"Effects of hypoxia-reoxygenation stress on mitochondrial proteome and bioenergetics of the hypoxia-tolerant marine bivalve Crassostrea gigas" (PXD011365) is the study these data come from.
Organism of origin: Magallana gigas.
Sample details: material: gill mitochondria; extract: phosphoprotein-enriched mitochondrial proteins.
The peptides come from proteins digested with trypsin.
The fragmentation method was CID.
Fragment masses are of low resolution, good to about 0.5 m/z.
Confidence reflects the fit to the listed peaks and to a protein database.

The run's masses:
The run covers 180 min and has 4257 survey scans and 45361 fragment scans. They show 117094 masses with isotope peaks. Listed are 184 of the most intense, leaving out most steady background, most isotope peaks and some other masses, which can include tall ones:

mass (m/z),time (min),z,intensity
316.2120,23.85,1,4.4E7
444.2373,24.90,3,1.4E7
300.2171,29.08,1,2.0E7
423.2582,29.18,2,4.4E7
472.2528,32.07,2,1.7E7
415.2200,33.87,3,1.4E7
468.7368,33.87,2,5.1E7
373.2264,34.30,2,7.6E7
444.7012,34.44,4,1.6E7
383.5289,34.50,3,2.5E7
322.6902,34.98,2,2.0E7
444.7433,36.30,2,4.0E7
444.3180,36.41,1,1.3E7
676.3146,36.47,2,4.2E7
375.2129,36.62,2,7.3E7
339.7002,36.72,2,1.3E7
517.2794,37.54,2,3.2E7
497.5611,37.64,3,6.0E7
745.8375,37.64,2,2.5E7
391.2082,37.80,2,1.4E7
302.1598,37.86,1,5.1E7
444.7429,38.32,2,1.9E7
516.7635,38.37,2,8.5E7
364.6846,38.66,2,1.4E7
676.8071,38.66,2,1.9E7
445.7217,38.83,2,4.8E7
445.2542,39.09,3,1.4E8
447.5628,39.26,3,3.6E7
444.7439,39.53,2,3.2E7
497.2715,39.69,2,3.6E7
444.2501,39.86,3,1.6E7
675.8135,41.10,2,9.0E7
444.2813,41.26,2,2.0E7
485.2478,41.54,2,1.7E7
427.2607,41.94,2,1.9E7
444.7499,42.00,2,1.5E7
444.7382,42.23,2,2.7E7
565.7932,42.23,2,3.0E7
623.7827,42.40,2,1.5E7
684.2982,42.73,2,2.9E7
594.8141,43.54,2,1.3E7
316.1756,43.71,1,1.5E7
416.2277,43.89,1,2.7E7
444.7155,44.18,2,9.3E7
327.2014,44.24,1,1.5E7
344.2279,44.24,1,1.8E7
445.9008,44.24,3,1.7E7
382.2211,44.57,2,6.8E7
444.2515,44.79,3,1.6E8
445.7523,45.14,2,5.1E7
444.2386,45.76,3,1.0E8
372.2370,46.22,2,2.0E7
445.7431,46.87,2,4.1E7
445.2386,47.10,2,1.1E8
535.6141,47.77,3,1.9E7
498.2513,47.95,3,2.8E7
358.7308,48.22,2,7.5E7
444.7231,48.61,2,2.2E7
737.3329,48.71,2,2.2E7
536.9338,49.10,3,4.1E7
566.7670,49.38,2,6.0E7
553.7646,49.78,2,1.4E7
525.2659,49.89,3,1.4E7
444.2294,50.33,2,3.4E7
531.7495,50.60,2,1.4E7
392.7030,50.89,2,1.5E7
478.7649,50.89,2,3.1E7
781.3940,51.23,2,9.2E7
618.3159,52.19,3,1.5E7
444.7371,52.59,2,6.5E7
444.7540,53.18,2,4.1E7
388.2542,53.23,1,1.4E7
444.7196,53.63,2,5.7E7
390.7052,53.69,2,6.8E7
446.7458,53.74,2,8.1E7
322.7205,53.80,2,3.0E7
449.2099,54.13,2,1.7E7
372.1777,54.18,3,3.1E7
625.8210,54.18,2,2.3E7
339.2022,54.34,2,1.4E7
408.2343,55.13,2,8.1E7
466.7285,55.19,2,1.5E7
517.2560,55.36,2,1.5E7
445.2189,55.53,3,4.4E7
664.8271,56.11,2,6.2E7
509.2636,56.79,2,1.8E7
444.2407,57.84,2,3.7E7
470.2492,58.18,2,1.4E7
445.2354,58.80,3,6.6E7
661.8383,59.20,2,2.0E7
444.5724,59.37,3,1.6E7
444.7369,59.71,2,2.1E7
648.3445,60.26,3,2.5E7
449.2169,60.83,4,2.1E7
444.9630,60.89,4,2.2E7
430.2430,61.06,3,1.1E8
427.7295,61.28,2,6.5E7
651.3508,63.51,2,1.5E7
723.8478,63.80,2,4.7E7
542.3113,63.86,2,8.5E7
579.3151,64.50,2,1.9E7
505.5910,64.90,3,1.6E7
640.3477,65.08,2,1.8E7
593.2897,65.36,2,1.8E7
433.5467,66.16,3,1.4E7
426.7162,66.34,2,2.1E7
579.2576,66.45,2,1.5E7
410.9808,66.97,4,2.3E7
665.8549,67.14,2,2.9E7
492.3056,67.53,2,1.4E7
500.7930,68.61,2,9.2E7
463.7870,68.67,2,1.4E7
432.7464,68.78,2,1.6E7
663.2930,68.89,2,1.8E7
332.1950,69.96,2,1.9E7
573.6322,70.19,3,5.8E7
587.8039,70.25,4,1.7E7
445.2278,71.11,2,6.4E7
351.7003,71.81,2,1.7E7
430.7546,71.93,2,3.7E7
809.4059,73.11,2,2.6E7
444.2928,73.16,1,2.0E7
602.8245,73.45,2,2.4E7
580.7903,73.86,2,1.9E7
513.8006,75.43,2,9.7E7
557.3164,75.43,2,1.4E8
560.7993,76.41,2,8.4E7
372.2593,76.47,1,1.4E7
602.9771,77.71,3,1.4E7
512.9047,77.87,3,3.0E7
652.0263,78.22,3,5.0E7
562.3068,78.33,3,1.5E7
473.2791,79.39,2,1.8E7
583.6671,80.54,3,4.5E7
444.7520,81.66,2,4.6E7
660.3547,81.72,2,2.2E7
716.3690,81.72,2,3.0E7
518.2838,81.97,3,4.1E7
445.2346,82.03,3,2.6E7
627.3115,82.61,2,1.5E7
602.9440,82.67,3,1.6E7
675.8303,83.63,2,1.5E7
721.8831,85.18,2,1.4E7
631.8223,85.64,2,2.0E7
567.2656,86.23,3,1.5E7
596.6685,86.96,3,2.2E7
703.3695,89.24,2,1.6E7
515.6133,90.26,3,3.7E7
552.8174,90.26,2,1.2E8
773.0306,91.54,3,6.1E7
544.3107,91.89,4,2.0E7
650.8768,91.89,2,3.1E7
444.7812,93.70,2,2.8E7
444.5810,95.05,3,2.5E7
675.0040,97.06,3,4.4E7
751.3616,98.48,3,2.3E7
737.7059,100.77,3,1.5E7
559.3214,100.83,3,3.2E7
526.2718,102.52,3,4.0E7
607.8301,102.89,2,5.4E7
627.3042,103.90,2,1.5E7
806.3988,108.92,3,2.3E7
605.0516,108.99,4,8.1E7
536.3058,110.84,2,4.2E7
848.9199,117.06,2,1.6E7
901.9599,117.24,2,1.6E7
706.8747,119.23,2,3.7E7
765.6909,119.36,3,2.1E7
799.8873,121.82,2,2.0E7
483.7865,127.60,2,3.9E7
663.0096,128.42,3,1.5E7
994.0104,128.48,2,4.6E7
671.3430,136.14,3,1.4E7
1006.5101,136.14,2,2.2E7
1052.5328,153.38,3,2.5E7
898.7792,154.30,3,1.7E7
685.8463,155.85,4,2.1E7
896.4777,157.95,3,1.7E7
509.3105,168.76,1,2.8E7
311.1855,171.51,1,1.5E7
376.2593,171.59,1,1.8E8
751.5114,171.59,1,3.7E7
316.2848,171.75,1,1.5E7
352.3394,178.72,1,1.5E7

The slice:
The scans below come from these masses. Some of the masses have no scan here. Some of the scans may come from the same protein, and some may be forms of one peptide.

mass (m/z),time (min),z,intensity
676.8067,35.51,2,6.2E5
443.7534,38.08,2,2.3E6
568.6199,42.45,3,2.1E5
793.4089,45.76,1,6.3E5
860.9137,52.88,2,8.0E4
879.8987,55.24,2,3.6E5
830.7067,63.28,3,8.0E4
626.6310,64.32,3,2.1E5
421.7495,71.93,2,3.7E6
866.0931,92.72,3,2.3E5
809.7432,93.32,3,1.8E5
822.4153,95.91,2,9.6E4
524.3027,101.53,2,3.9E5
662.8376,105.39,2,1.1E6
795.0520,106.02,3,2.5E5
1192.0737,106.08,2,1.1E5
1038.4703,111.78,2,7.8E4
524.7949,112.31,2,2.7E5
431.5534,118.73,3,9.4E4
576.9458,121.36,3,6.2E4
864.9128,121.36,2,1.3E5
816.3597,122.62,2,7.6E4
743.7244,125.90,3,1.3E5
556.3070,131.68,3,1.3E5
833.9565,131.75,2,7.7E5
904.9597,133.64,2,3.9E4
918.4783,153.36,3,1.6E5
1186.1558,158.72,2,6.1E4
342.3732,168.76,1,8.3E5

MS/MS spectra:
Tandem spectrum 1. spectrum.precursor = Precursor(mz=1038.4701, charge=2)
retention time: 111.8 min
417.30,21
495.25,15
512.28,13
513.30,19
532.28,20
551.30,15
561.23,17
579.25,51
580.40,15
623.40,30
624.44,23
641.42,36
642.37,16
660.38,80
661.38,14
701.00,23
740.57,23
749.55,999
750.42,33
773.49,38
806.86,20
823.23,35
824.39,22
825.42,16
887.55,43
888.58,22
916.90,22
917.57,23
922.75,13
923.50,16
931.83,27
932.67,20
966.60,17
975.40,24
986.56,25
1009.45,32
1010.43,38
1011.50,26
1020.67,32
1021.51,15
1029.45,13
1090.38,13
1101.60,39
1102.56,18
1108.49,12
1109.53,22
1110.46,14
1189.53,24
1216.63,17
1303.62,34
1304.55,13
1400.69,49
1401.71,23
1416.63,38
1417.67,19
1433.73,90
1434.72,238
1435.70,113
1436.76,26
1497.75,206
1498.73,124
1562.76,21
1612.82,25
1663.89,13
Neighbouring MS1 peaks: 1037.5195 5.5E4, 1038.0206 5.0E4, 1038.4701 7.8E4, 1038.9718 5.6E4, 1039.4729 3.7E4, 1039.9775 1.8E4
Annotated peaks: 749.55 y14²⁺, 1497.75 y14, 1498.73 y14 M+1, 660.38 y6, 579.25 b5, 1400.69 y13, 887.55 y8, 1101.60 y10, 773.49 y7, 1416.63 b13, 1612.82 y15, 986.56 y9, 975.40 b9, 1189.53 b11, 701.00 y13²⁺, 1401.71 y13 M+1, 916.90 y17²⁺, 417.30 y3, 806.86 y15²⁺, 532.28 y4, 1417.67 b13 M+1, 1102.56 y10 M+1, 561.23 b5-H2O, 580.40 b5 M+1, 661.38 y6 M+1
ID: GWGYDPPSDDVNLGADIER (prob. 0.99)
From: DZIP3-like HEPN domain-containing protein (A0A8W8JWX9, Magallana gigas)

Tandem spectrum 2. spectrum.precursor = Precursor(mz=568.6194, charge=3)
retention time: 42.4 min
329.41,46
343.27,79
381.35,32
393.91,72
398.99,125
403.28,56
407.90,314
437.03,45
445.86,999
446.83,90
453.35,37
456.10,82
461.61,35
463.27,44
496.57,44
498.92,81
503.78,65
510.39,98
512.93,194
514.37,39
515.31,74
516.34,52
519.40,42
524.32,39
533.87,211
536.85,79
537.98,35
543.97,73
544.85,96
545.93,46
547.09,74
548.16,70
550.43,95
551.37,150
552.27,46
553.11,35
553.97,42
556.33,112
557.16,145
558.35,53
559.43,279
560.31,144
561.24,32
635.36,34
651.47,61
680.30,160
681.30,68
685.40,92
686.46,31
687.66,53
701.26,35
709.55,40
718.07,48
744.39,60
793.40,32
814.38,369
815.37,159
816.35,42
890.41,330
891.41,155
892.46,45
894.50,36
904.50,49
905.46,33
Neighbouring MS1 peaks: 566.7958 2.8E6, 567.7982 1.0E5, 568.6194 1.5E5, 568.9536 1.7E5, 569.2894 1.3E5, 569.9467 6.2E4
Annotated peaks: 445.86 y7²⁺, 814.38 b7, 890.41 y7, 407.90 b7²⁺, 512.93 b9²⁺, 680.30 y5, 815.37 b7 M+1, 891.41 y7 M+1, 510.39 y8²⁺, 685.40 b6, 456.10 b8²⁺, 681.30 y5 M+1, 403.28 y3, 793.40 y6, 686.46 b6 M+1
ID: TREGQIEPINYNNR (prob. 0.90)
From: Neuroglian (A0A8W8M0R5, Magallana gigas)

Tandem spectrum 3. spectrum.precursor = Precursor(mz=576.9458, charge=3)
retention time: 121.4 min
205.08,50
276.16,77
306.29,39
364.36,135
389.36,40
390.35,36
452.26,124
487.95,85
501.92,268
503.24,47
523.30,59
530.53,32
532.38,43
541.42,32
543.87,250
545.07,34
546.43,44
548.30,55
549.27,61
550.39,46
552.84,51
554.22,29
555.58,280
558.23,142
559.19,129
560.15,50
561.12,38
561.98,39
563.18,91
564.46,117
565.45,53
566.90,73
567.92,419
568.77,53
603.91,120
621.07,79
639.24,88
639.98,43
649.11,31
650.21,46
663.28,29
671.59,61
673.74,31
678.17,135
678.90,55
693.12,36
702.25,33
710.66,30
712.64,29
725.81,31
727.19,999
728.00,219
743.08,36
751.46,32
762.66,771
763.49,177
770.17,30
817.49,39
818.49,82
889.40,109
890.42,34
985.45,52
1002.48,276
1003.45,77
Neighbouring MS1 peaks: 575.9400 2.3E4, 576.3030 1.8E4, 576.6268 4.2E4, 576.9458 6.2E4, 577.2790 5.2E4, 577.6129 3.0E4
Annotated peaks: 727.19 y6, 1002.48 b8, 501.92 b8²⁺, 728.00 y6 M+1, 364.36 y6²⁺, 452.26 y3, 603.91 b10²⁺, 889.40 b7, 563.18 y5-NH3, 639.24 b11²⁺, 1003.45 b8 M+1, 523.30 y4, 890.42 b7 M+1
ID: LLLC[Carbamidomethyl]C[Carbamidomethyl]DNLFGAYNR (prob. 0.90)
From: DZIP3-like HEPN domain-containing protein (A0A8W8JWX9, Magallana gigas)

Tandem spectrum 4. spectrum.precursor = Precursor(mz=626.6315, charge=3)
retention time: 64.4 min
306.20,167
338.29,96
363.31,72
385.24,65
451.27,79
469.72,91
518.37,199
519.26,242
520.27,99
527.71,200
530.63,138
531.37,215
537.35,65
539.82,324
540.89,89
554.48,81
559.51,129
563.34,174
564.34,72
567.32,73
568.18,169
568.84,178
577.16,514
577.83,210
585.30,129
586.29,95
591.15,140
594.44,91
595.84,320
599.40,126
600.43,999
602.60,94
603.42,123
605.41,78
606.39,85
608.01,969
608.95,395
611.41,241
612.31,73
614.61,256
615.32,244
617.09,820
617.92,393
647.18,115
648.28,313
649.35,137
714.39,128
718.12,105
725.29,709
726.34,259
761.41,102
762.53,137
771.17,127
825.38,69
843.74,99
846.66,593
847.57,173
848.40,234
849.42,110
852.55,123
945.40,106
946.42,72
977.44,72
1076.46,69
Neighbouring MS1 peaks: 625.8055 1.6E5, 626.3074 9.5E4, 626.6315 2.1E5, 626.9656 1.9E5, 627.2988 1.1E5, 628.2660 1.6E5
Annotated peaks: 725.29 y5, 846.66 y14²⁺, 577.16 y9²⁺ or b11²⁺, 527.71 b10²⁺ or y8²⁺, 306.20 y4²⁺, 714.39 b13²⁺, 771.17 b14²⁺, 852.55 b15²⁺, 338.29 y2, 469.72 y7²⁺, 451.27 y3, 363.31 y5²⁺, 825.38 b8
ID: SVVHTDSVDNVNC[Carbamidomethyl]LYR (prob. 0.99)
From: tRNA wybutosine-synthesizing protein 5 (A0A8W8J2H4, Magallana gigas)

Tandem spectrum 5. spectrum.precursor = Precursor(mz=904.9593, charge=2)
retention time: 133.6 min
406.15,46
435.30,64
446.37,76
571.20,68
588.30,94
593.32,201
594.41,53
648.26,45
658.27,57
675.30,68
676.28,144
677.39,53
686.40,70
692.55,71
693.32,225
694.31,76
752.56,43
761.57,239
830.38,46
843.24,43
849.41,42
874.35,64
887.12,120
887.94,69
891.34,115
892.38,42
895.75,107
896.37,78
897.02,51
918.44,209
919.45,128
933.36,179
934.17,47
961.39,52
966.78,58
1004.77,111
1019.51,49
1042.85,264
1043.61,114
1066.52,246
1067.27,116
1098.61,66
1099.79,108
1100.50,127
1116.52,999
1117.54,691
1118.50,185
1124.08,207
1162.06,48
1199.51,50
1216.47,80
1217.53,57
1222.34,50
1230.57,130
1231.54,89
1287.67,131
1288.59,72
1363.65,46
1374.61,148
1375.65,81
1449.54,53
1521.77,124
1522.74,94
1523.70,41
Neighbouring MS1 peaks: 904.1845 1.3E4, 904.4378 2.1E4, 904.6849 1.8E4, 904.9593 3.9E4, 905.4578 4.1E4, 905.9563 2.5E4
Annotated peaks: 1116.52 y9, 761.57 y13²⁺, 693.32 b6, 918.44 y7, 593.32 y4, 1374.61 y12, 676.28 b6-NH3, 1287.67 y11, 1230.57 y10, 919.45 y7 M+1, 1100.50 b10-NH3, 1521.77 y13, 891.34 b8, 895.75 p-H2O²⁺, 1522.74 y13 M+1, 1231.54 y10 M+1, 1375.65 y12 M+1, 1216.47 b11, 446.37 y3, 694.31 b6 M+1, 1288.59 y11 M+1, 1098.61 y9-H2O, 435.30 b3, 874.35 b8-NH3, 1217.53 b11 M+1, 677.39 b6-NH3 M+1, 594.41 y4 M+1, 1199.51 b11-NH3, 1019.51 y8, 1363.65 b12, 892.38 b8 M+1
ID: C[Propionamide]IFSGNPTPEVFWLK (prob. 0.75)
From: Neuroglian (A0A8W8M0R5, Magallana gigas), if the peptide is right

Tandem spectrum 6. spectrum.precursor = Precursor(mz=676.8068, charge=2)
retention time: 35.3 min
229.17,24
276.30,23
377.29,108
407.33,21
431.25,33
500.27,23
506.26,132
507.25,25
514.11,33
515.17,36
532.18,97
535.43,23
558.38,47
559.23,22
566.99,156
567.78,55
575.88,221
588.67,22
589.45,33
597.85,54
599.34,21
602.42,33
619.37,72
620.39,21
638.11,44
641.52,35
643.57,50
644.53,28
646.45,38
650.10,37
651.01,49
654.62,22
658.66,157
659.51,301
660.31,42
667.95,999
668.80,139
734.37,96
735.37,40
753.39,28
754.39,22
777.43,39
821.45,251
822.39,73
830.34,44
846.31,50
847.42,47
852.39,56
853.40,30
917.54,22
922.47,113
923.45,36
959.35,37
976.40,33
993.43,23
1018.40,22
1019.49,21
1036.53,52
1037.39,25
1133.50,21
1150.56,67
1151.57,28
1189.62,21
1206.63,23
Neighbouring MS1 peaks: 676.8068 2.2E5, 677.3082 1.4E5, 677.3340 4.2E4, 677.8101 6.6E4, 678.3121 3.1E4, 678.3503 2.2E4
Annotated peaks: 667.95 p-H2O²⁺, 821.45 y7, 575.88 y10²⁺, 566.99 y10-H2O²⁺, 506.26 y4, 922.47 y8, 377.29 y3, 532.18 b5, 734.37 y6, 822.39 y7 M+1, 1036.53 y9, 847.42 b8, 830.34 b8-NH3, 735.37 y6 M+1, 959.35 b9-NH3, 923.45 y8 M+1, 515.17 b5-NH3, 976.40 b9, 431.25 b4, 507.25 y4 M+1, 1037.39 y9 M+1, 276.30 y2, 1133.50 y10-NH3
ID: AMNNTSDLETTR (prob. 0.99)
From: Catenin beta (CGI_10013025, K1QWZ8, Magallana gigas)

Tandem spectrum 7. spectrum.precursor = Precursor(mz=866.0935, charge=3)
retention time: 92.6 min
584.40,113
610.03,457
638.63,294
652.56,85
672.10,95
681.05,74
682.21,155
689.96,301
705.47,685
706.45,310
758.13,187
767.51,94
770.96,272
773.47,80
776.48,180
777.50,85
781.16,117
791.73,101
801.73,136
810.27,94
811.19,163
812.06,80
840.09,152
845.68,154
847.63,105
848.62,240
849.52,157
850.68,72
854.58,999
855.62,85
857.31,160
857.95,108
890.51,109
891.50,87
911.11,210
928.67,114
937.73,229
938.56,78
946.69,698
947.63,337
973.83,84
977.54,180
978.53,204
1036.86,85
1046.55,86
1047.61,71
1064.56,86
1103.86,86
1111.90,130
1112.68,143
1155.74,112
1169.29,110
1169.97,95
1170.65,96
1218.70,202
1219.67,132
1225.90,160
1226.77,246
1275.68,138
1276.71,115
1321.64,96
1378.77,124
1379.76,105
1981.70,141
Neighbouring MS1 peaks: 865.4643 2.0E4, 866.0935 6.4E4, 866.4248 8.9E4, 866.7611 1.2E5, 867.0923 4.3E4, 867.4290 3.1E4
Annotated peaks: 946.69 b20²⁺, 705.47 y6, 610.03 y12²⁺, 706.45 y6 M+1, 689.96 b14²⁺, 638.63 y13²⁺, 937.73 b20-H2O²⁺, 911.11 b19²⁺, 1218.70 y12, 758.13 b16-H2O²⁺, 776.48 y7, 977.54 y9, 1225.90 b25²⁺, 682.21 y14²⁺, 1275.68 y13, 1219.67 y12 M+1, 1111.90 b23²⁺, 1378.77 b14, 1276.71 y13 M+1, 1169.29 b24²⁺, 890.51 y8, 1379.76 b14 M+1, 1321.64 b13, 810.27 b17²⁺, 1064.56 y10, 1046.55 b10, 777.50 y7 M+1, 652.56 b13-H2O²⁺, 681.05 b14-H2O²⁺
ID: GRGEVSFIEASTSGPGSSNAPSFNIK (prob. 0.99)
From: Neuroglian (A0A8W8M0R5, Magallana gigas)

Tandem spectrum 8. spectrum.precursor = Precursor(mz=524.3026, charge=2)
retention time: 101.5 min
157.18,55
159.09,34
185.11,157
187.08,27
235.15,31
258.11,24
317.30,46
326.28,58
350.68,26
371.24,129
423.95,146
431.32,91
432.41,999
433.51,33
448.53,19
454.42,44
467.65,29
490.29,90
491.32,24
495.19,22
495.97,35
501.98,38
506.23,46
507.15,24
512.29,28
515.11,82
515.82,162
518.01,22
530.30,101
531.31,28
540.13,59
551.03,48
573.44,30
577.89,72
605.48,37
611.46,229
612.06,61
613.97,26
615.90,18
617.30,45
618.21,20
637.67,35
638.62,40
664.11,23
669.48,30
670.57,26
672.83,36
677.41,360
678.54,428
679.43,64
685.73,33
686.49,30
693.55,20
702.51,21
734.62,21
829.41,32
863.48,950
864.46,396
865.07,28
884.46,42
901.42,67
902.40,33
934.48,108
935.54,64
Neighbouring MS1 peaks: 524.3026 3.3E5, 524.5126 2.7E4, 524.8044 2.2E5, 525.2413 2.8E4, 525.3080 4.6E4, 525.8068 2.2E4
Annotated peaks: 432.41 y7²⁺, 863.48 y7, 864.46 y7 M+1, 677.41 y6, 185.11 b2, 371.24 b3, 934.48 y8, 530.30 y5, 431.32 y4, 490.29 a4, 515.11 p-H2O²⁺, 901.42 b8, 935.54 y8 M+1, 157.18 a2, 317.30 y3, 617.30 b5, 884.46 b8-NH3, 159.09 immonium W, 902.40 b8 M+1, 531.31 y5 M+1, 512.29 y5-H2O, 618.21 b5 M+1
ID: IAWFVNGIK (prob. 0.99)
From: Neuroglian (A0A8W8M0R5, Magallana gigas)

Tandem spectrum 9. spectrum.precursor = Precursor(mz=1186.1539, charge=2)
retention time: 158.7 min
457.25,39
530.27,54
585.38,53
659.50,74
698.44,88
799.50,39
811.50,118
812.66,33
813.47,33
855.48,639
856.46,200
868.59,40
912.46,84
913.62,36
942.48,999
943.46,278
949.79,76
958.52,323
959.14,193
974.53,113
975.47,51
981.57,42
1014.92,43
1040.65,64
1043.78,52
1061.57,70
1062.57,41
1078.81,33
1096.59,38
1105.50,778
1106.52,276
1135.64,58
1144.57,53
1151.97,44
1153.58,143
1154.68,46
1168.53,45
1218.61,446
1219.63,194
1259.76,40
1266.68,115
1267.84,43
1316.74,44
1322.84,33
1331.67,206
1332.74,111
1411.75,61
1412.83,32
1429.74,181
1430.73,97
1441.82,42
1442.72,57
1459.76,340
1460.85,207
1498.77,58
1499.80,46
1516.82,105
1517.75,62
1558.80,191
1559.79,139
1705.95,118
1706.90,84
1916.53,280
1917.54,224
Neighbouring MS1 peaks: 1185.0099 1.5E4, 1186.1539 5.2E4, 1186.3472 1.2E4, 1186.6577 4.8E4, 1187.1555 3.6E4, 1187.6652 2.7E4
Annotated peaks: 942.48 y8, 1105.50 y9, 855.48 y7, 1218.61 y10, 1459.76 y12, 958.52 y16²⁺, 943.46 y8 M+1, 1106.52 y9 M+1, 1460.85 y12 M+1, 1331.67 y11, 856.46 y7 M+1, 1219.63 y10 M+1, 1558.80 y13, 1429.74 b13, 1153.58 b11, 1559.79 y13 M+1, 1705.95 y14, 1266.68 b12, 1332.74 y11 M+1, 1516.82 b14, 1430.73 b13 M+1, 912.46 b9, 1706.90 y14 M+1, 659.50 y5, 1040.65 b10, 1517.75 b14 M+1, 1411.75 b13-H2O, 1498.77 b14-H2O, 1135.64 b11-H2O, 1442.72 y12-NH3, 530.27 y4, 1043.78 y18²⁺, 1154.68 b11 M+1, 1267.84 b12 M+1, 1441.82 y12-H2O, 913.62 b9 M+1, 813.47 b8
ID: GLN[Deamidated]GIPLFVQLLYSPVENIQR (prob. 0.90)
From: Catenin beta (CGI_10013025, K1QWZ8, Magallana gigas)

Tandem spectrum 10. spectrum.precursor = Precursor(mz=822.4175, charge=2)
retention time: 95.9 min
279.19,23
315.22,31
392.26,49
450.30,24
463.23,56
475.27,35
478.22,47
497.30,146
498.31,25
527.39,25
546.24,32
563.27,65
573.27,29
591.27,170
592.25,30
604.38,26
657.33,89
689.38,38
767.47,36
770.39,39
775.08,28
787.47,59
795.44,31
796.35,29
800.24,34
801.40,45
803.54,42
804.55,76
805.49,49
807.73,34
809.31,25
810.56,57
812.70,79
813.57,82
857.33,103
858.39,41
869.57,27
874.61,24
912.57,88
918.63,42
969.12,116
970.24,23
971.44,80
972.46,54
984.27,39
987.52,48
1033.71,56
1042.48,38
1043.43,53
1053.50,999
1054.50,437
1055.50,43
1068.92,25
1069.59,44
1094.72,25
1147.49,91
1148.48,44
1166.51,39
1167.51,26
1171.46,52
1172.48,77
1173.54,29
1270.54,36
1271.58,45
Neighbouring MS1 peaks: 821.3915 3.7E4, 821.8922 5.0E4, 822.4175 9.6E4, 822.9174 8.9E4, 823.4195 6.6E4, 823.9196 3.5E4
Annotated peaks: 1053.50 y10, 1054.50 y10 M+1, 591.27 b5, 497.30 y5, 857.33 y8, 1147.49 b10, 657.33 y6, 813.57 p-H2O²⁺, 563.27 a5, 787.47 b7, 987.52 b9, 478.22 b4, 1148.48 b10 M+1, 858.39 y8 M+1, 315.22 b3, 592.25 b5 M+1, 573.27 b5-H2O, 498.31 y5 M+1
ID: AQDYIPVSLC[Carbamidomethyl]PPGAR (prob. 0.99)
From: DZIP3-like HEPN domain-containing protein (A0A8W8JWX9, Magallana gigas)

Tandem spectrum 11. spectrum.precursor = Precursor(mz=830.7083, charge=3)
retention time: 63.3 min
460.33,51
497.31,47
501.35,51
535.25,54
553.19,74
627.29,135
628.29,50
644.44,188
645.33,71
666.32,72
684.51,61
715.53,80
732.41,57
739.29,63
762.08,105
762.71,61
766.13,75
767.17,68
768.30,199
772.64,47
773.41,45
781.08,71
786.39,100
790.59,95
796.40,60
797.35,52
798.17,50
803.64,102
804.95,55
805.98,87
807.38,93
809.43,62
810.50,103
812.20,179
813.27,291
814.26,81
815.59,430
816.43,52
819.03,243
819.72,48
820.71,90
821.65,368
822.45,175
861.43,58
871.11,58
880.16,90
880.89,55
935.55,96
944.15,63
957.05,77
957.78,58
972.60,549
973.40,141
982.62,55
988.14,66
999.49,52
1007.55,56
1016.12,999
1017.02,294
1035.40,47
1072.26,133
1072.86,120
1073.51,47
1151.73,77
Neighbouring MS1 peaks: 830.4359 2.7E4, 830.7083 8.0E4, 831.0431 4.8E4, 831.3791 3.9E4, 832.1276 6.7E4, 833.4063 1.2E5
Annotated peaks: 1016.12 y18²⁺, 972.60 y17²⁺, 815.59 y14²⁺, 768.30 y21³⁺, 1072.86 y19²⁺, 880.16 y15²⁺, 1151.73 y21²⁺, 944.15 y16²⁺, 861.43 b9, 732.41 b8, 460.33 b5
ID: STSALSGQEPGEYNYSYEGSVHK (prob. 0.90)
From: a variant or close relative of Neuroglian (A0A8W8M0R5, Magallana gigas)

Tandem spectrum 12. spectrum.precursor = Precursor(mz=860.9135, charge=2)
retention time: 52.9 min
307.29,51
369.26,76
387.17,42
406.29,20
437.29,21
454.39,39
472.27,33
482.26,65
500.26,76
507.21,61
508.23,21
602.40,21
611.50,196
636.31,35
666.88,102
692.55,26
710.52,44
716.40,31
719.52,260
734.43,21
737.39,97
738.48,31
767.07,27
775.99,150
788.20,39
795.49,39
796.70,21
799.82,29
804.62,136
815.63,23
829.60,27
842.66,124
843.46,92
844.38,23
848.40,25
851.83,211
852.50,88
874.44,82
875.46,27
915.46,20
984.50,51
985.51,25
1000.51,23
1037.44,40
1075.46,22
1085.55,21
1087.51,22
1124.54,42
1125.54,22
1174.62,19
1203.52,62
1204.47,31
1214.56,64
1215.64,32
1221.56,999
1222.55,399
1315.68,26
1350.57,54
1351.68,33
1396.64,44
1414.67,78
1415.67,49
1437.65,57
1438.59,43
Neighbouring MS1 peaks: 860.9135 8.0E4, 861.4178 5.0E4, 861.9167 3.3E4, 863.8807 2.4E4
Annotated peaks: 1221.56 y10, 1222.55 y10 M+1, 719.52 y12²⁺, 851.83 p-H2O²⁺, 611.50 y10²⁺, 775.99 y13²⁺, 804.62 y14²⁺, 666.88 y11-H2O²⁺, 737.39 y6, 874.44 y7, 1414.67 b13, 500.26 b5, 482.26 b5-H2O, 1214.56 b11, 1203.52 y10-H2O, 507.21 y4, 1437.65 y12, 1350.57 y11, 984.50 b9, 307.29 y2, 1415.67 b13 M+1, 1396.64 b13-H2O, 1438.59 y12 M+1, 1124.54 y9, 1037.44 y8, 636.31 y5, 1351.68 y11 M+1, 472.27 a5, 1215.64 b11 M+1, 738.48 y6 M+1, 875.46 y7 M+1, 1315.68 b12, 985.51 b9 M+1, 1125.54 y9 M+1, 508.23 y4 M+1, 1085.55 b10, 406.29 y3
ID: IGISEPSYHTETVC[Carbamidomethyl]K (prob. 0.99)
From: Neuroglian (A0A8W8M0R5, Magallana gigas)

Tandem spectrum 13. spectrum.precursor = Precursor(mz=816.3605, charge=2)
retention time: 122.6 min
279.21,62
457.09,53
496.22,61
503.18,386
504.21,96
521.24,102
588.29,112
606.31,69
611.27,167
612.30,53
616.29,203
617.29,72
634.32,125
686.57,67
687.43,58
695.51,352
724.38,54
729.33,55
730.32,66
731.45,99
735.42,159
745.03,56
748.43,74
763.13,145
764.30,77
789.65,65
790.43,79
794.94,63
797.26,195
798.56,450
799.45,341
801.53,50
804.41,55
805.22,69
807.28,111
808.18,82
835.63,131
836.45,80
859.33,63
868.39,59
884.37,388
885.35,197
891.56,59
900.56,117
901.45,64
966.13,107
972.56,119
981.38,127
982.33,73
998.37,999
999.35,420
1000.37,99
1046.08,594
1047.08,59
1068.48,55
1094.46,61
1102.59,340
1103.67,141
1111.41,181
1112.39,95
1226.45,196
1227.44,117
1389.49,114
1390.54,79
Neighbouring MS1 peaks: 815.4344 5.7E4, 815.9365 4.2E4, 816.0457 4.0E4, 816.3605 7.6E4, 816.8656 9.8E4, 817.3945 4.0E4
Annotated peaks: 998.37 y8, 999.35 y8 M+1, 884.37 y7, 503.18 b4-H2O, 695.51 y11²⁺, 616.29 b5-H2O, 885.35 y7 M+1, 1226.45 y10, 797.26 y6, 1111.41 y9, 611.27 y5, 981.38 y8-NH3, 634.32 b5, 1227.44 y10 M+1, 1389.49 y11, 807.28 p-H2O²⁺, 521.24 b4, 504.21 b4-H2O M+1, 1112.39 y9 M+1, 1390.54 y11 M+1, 748.43 b6, 982.33 y8-NH3 M+1, 617.29 b5-H2O M+1, 606.31 a5, 730.32 b6-H2O, 1094.46 y9-NH3, 496.22 y4, 612.30 y5 M+1
ID: ELYDINSWDDYAK (prob. 0.90)
From: DZIP3-like HEPN domain-containing protein (A0A8W8JWX9, Magallana gigas)

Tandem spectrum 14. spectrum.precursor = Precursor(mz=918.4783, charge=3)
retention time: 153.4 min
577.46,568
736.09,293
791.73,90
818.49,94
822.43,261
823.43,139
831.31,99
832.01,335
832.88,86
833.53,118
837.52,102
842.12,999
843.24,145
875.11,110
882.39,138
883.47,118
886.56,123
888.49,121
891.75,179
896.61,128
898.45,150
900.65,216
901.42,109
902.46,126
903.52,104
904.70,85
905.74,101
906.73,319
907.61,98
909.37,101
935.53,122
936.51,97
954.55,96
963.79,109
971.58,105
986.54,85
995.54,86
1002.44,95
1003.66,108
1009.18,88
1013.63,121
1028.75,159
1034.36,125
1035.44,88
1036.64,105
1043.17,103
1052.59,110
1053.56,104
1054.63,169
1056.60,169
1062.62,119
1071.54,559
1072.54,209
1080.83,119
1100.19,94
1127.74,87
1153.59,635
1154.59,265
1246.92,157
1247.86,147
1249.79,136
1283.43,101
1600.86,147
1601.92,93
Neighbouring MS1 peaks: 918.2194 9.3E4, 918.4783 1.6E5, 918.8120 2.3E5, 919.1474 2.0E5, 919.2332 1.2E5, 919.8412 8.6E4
Annotated peaks: 842.12 y15²⁺, 1153.59 y10, 577.46 y10²⁺, 1071.54 b10, 1154.59 y10 M+1, 1072.54 b10 M+1, 891.75 y16²⁺, 1056.60 y9, 1028.75 y18²⁺, 1600.86 b15, 888.49 y7, 971.58 y17²⁺, 954.55 b9-H2O, 1601.92 b15 M+1
ID: LGESVVLNC[Carbamidomethyl]VPPTSFPPADVEWVLK (prob. 0.90)
From: Neuroglian (A0A8W8M0R5, Magallana gigas)

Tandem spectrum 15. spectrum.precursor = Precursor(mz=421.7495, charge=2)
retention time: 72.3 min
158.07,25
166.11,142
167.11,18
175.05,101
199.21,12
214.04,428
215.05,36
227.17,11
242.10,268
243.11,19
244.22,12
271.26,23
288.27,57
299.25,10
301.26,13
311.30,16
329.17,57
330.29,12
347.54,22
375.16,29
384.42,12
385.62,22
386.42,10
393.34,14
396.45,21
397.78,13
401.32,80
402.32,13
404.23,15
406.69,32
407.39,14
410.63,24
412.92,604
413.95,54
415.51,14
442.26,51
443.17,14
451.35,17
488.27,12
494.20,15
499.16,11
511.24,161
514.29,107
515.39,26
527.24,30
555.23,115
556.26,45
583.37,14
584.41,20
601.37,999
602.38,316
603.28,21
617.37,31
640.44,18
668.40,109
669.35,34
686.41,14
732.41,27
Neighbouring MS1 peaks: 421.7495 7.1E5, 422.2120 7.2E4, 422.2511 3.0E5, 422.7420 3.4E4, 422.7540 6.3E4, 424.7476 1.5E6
Annotated peaks: none
ID: unassigned

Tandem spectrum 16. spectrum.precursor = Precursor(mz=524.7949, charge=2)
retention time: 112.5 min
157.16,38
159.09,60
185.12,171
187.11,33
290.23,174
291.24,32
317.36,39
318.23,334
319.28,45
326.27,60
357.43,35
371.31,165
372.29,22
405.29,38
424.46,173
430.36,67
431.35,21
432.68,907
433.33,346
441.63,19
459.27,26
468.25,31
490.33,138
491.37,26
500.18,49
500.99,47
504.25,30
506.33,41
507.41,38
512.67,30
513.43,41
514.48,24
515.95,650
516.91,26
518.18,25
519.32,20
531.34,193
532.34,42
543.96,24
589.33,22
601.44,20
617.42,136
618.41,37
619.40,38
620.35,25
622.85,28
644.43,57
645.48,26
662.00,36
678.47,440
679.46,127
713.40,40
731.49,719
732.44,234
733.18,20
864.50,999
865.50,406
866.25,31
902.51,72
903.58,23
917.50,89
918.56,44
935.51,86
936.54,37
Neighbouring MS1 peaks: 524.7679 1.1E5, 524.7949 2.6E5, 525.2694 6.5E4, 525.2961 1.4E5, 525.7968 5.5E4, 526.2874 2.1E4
Compared with scan 8, the neutral mass is about 0.98 Da heavier. Recurring here: that scan's b2, b3, b5, y3 and y7²⁺.
Annotated peaks: 864.50 y7, 432.68 y7²⁺, 515.95 p-H2O²⁺, 678.47 y6, 865.50 y7 M+1, 732.44 b6, 531.34 y5, 185.12 b2, 371.31 b3, 490.33 a4, 617.42 b5, 679.46 y6 M+1, 917.50 y8-H2O, 935.51 y8, 902.51 b8, 159.09 immonium W, 532.34 y5 M+1, 317.36 y3, 157.16 a2, 618.41 b5 M+1, 936.54 y8 M+1, 903.58 b8 M+1, 372.29 b3 M+1
ID: IAWFVN[Deamidated]GIK (prob. 0.80)
From: Neuroglian (A0A8W8M0R5, Magallana gigas), if the peptide is right

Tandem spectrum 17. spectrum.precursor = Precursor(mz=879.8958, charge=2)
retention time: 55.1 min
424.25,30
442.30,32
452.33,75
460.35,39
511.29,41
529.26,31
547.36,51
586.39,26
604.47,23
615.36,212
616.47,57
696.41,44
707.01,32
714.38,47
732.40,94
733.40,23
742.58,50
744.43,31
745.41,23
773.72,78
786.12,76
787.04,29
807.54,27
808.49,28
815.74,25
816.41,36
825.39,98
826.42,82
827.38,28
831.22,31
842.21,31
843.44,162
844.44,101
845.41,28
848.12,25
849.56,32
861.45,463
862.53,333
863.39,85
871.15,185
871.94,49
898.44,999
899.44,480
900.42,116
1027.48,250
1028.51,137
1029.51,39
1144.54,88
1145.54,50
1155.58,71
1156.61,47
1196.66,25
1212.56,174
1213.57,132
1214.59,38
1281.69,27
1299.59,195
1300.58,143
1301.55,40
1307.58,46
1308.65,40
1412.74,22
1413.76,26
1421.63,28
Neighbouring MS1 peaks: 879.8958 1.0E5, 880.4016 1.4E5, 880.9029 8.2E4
Annotated peaks: 898.44 y7, 899.44 y7 M+1, 861.45 b9, 1027.48 y8, 615.36 y4, 1299.59 y11, 871.15 p-H2O²⁺, 1212.56 y10, 843.44 b9-H2O, 1300.58 y11 M+1, 1028.51 y8 M+1, 1213.57 y10 M+1, 732.40 b8, 1144.54 b12, 452.33 y3, 1155.58 y9, 616.47 y4 M+1, 547.36 b6, 1145.54 b12 M+1, 714.38 b8-H2O, 1156.61 y9 M+1, 1307.58 b13, 1308.65 b13 M+1, 460.35 b5, 442.30 b5-H2O, 707.01 y12²⁺, 529.26 b6-H2O, 744.43 y5, 1421.63 b14, 586.39 b7-H2O, 733.40 b8 M+1, 604.47 b7, 1412.74 y12
ID: STSALSGQEPGEYNYR (prob. 0.99)
From: Neuroglian (A0A8W8M0R5, Magallana gigas)

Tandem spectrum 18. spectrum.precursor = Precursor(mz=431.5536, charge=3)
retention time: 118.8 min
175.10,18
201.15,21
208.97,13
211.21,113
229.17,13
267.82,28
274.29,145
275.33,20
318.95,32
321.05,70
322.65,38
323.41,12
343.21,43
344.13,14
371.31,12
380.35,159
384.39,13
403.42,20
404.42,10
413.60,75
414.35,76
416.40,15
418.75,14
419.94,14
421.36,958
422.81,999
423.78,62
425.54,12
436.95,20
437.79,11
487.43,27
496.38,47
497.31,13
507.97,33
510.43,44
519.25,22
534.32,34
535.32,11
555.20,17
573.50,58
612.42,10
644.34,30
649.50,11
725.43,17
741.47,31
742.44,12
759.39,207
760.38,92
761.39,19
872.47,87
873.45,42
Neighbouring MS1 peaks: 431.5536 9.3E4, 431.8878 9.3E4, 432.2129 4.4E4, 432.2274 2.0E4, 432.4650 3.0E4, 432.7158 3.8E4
Annotated peaks: 421.36 y3, 759.39 b6, 380.35 b6²⁺, 274.29 y2, 211.21 y3²⁺, 760.38 b6 M+1, 872.47 b7, 573.50 y9²⁺, 510.43 b8²⁺, 873.45 b7 M+1, 322.65 b5²⁺, 534.32 y4, 507.97 y8²⁺, 644.34 b5, 267.82 y4²⁺, 535.32 y4 M+1
ID: FMHLDDIFVR (prob. 0.99)
From: DZIP3-like HEPN domain-containing protein (A0A8W8JWX9, Magallana gigas)

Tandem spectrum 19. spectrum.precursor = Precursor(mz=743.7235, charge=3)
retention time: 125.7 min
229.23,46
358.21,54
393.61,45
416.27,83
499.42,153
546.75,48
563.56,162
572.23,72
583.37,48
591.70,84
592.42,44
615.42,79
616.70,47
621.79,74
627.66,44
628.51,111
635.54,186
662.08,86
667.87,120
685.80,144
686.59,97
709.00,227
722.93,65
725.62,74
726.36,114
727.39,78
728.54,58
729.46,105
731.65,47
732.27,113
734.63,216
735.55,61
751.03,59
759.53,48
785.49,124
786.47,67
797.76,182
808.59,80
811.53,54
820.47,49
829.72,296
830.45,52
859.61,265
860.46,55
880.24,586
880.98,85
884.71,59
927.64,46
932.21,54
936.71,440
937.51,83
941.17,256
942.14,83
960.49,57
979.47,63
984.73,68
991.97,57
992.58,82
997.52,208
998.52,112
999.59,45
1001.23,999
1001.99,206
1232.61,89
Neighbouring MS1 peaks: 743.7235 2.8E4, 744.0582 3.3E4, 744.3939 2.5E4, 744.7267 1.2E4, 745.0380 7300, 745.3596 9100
Annotated peaks: 1001.23 y17²⁺, 880.24 y15²⁺, 936.71 y16²⁺, 829.72 y14²⁺, 859.61 b7, 997.52 y8, 635.54 y11²⁺, 563.56 y9²⁺, 499.42 y8²⁺, 685.80 y12²⁺, 785.49 y6, 667.87 y17³⁺, 998.52 y8 M+1, 1232.61 b11, 591.70 y10²⁺, 572.23 b5, 786.47 y6 M+1, 722.93 b13²⁺, 979.47 y8-H2O, 884.71 b16²⁺, 960.49 b8, 860.46 b7 M+1, 358.21 b3, 820.47 y14-H2O²⁺, 229.23 b2
ID: DIELTC[Propionamide]ITSGKPDPIITWR (prob. 0.75)
From: Neuroglian (A0A8W8M0R5, Magallana gigas), if the peptide is right

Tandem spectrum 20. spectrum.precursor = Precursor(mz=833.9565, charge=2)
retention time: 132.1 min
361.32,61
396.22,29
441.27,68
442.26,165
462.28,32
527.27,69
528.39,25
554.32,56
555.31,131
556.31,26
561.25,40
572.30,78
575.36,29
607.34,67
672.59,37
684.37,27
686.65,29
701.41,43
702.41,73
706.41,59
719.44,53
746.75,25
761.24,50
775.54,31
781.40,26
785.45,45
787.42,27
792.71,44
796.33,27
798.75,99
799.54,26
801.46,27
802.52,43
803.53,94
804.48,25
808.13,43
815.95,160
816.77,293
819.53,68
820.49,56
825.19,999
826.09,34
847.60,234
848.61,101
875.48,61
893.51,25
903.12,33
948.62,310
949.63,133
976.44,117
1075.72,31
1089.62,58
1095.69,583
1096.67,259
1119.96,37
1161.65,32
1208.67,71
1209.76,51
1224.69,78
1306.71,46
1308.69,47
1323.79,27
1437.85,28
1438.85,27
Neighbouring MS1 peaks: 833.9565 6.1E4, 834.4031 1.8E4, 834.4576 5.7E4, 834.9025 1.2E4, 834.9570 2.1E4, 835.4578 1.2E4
Annotated peaks: 825.19 p-H2O²⁺, 1095.69 y9, 948.62 y8, 1096.67 y9 M+1, 847.60 y7, 442.26 b4-NH3, 949.63 y8 M+1, 555.31 b5-NH3, 848.61 y7 M+1, 803.53 b7-NH3, 572.30 b5, 702.41 b6-NH3, 1208.67 y10, 441.27 b4-H2O, 361.32 y3, 554.32 b5-H2O, 1209.76 y10 M+1, 1306.71 b11, 701.41 b6-H2O, 1437.85 y12, 1323.79 y11, 1438.85 y12 M+1, 556.31 b5-NH3 M+1, 804.48 b7-NH3 M+1
ID: QTNDIFTPYLITIK (prob. 0.99)
From: Neuroglian (A0A8W8M0R5, Magallana gigas)

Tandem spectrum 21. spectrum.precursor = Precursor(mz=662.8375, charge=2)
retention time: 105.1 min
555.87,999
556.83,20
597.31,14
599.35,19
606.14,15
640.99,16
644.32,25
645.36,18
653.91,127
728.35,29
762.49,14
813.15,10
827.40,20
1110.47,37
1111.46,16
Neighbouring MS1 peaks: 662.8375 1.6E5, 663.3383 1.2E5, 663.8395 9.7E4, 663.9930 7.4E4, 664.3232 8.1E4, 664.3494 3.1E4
Annotated peaks: 555.87 y8²⁺, 653.91 p-H2O²⁺, 1110.47 y8, 728.35 y5, 1111.46 y8 M+1, 597.31 b5
ID: LTPWVEYNFR (prob. 0.99)
From: Neuroglian (A0A8W8M0R5, Magallana gigas)

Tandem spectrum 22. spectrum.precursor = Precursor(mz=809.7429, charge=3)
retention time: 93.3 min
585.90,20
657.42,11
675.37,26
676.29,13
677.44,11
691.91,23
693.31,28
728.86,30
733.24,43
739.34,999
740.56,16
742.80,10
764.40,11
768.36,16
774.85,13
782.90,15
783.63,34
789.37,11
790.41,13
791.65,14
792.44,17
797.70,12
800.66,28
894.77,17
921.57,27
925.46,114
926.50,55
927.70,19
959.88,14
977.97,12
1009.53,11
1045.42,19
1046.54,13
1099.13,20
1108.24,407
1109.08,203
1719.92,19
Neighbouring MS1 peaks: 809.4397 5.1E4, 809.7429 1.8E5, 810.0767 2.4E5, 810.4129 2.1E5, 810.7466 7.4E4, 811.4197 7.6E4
Annotated peaks: 739.34 y18³⁺, 1108.24 y18²⁺, 691.91 b12²⁺
ID: VIPNRPPGIYM[Oxidation]QPDFNVYYK (prob. 0.90)
From: Neuroglian (A0A8W8M0R5, Magallana gigas)

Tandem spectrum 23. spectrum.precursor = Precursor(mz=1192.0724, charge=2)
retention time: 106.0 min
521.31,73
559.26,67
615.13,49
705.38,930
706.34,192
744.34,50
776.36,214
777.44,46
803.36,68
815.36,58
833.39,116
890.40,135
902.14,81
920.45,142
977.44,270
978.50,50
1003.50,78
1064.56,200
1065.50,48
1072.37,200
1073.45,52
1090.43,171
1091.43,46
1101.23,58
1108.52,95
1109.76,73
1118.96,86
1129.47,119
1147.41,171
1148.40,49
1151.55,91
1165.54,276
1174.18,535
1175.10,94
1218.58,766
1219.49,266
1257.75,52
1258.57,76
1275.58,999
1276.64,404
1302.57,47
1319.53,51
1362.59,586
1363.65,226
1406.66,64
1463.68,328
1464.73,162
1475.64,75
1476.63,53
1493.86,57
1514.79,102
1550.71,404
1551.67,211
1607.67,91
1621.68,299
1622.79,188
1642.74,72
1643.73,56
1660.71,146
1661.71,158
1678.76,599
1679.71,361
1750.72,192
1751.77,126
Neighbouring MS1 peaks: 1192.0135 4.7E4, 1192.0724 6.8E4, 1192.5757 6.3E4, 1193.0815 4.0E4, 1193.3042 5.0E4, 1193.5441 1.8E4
Against scan 7, this peptide measures about 213.13 Da lighter. The peaks in common include scan 7's y6, y7, y8, y9, y10, y12 and y13. Moved by the same mass: scan 7's b10 to 833.39 (b8 here), b13 to 1108.52 (b11 here), b14 to 1165.54 (b12 here).
Annotated peaks: 1275.58 y13, 705.38 y6, 1218.58 y12, 1678.76 b18, 1362.59 y14, 1276.64 y13 M+1, 1550.71 y16, 1679.71 b18 M+1, 1463.68 y15, 1621.68 y17, 1165.54 b12, 977.44 y9, 1219.49 y12 M+1, 1363.65 y14 M+1, 776.36 y7, 1551.67 y16 M+1, 1064.56 y10, 1750.72 y18, 706.34 y6 M+1, 1622.79 y17 M+1, 1147.41 b12-H2O, 1090.43 b11-H2O, 1464.73 y15 M+1, 1660.71 b18-H2O, 920.45 b9, 890.40 y8, 1751.77 y18 M+1, 833.39 b8, 1108.52 b11, 1607.67 b17, 1003.50 b10-H2O, 1258.57 y13-NH3, 1475.64 b16-H2O, 521.31 y4, 1406.66 b15, 815.36 b8-H2O, 1319.53 b14, 744.34 b7-H2O, 978.50 y9 M+1, 615.13 b6-H2O, 1148.40 b12-H2O M+1, 1065.50 y10 M+1, 1302.57 b14-NH3, 777.44 y7 M+1
ID: GEVSFIEASTSGPGSSNAPSFNIK (prob. 0.99)
From: Neuroglian (A0A8W8M0R5, Magallana gigas)

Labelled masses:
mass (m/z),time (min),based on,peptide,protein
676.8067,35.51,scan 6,AMNNTSDLETTR,Catenin beta (K1QWZ8)
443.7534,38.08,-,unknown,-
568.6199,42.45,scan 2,TREGQIEPINYNNR,Neuroglian (A0A8W8M0R5)
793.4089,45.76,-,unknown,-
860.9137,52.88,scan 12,IGISEPSYHTETVC[Carbamidomethyl]K,Neuroglian (A0A8W8M0R5)
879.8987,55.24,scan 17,STSALSGQEPGEYNYR,Neuroglian (A0A8W8M0R5)
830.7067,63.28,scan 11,STSALSGQEPGEYNYSYEGSVHK,a variant or close relative of Neuroglian (A0A8W8M0R5)
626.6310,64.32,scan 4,SVVHTDSVDNVNC[Carbamidomethyl]LYR,tRNA wybutosine-synthesizing protein 5 (A0A8W8J2H4)
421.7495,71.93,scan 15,unknown,-
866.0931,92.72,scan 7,GRGEVSFIEASTSGPGSSNAPSFNIK,Neuroglian (A0A8W8M0R5)
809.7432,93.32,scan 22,VIPNRPPGIYM[Oxidation]QPDFNVYYK,Neuroglian (A0A8W8M0R5)
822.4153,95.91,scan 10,AQDYIPVSLC[Carbamidomethyl]PPGAR,DZIP3-like HEPN domain-containing protein (A0A8W8JWX9)
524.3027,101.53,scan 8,IAWFVNGIK,Neuroglian (A0A8W8M0R5)
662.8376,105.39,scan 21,LTPWVEYNFR,Neuroglian (A0A8W8M0R5)
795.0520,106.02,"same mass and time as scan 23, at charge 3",GEVSFIEASTSGPGSSNAPSFNIK,Neuroglian (A0A8W8M0R5)
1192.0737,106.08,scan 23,GEVSFIEASTSGPGSSNAPSFNIK,Neuroglian (A0A8W8M0R5)
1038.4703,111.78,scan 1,GWGYDPPSDDVNLGADIER,DZIP3-like HEPN domain-containing protein (A0A8W8JWX9)
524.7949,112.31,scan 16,IAWFVN[Deamidated]GIK (uncertain),"Neuroglian (A0A8W8M0R5), if the peptide is right"
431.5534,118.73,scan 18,FMHLDDIFVR,DZIP3-like HEPN domain-containing protein (A0A8W8JWX9)
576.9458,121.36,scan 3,LLLC[Carbamidomethyl]C[Carbamidomethyl]DNLFGAYNR,DZIP3-like HEPN domain-containing protein (A0A8W8JWX9)
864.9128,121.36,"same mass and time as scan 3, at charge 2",LLLC[Carbamidomethyl]C[Carbamidomethyl]DNLFGAYNR,DZIP3-like HEPN domain-containing protein (A0A8W8JWX9)
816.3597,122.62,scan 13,ELYDINSWDDYAK,DZIP3-like HEPN domain-containing protein (A0A8W8JWX9)
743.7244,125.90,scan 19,DIELTC[Propionamide]ITSGKPDPIITWR (uncertain),"Neuroglian (A0A8W8M0R5), if the peptide is right"
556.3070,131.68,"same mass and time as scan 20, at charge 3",QTNDIFTPYLITIK,Neuroglian (A0A8W8M0R5)
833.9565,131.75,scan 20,QTNDIFTPYLITIK,Neuroglian (A0A8W8M0R5)
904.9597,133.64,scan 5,C[Propionamide]IFSGNPTPEVFWLK (uncertain),"Neuroglian (A0A8W8M0R5), if the peptide is right"
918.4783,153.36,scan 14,LGESVVLNC[Carbamidomethyl]VPPTSFPPADVEWVLK,Neuroglian (A0A8W8M0R5)
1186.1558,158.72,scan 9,GLN[Deamidated]GIPLFVQLLYSPVENIQR,Catenin beta (K1QWZ8)
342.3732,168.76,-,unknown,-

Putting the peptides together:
- Scans 1, 3, 10, 13 and 18: 5 peptides of DZIP3-like HEPN domain-containing protein (A0A8W8JWX9, Magallana gigas). These scans cover residues 35-49, 304-316, 339-357, 372-381 and 485-498 of its 802 residues.
- Scans 2, 7, 8, 11, 12, 14, 17, 20, 21, 22 and 23: 11 peptides of Neuroglian (A0A8W8M0R5, Magallana gigas) or of its close relatives. Scans 5, 16 and 19 may belong here too.
- Scans 6 and 9: 2 peptides of Catenin beta (CGI_10013025, K1QWZ8, Magallana gigas). These scans cover residues 227-238 and 602-622 of its 1146 residues.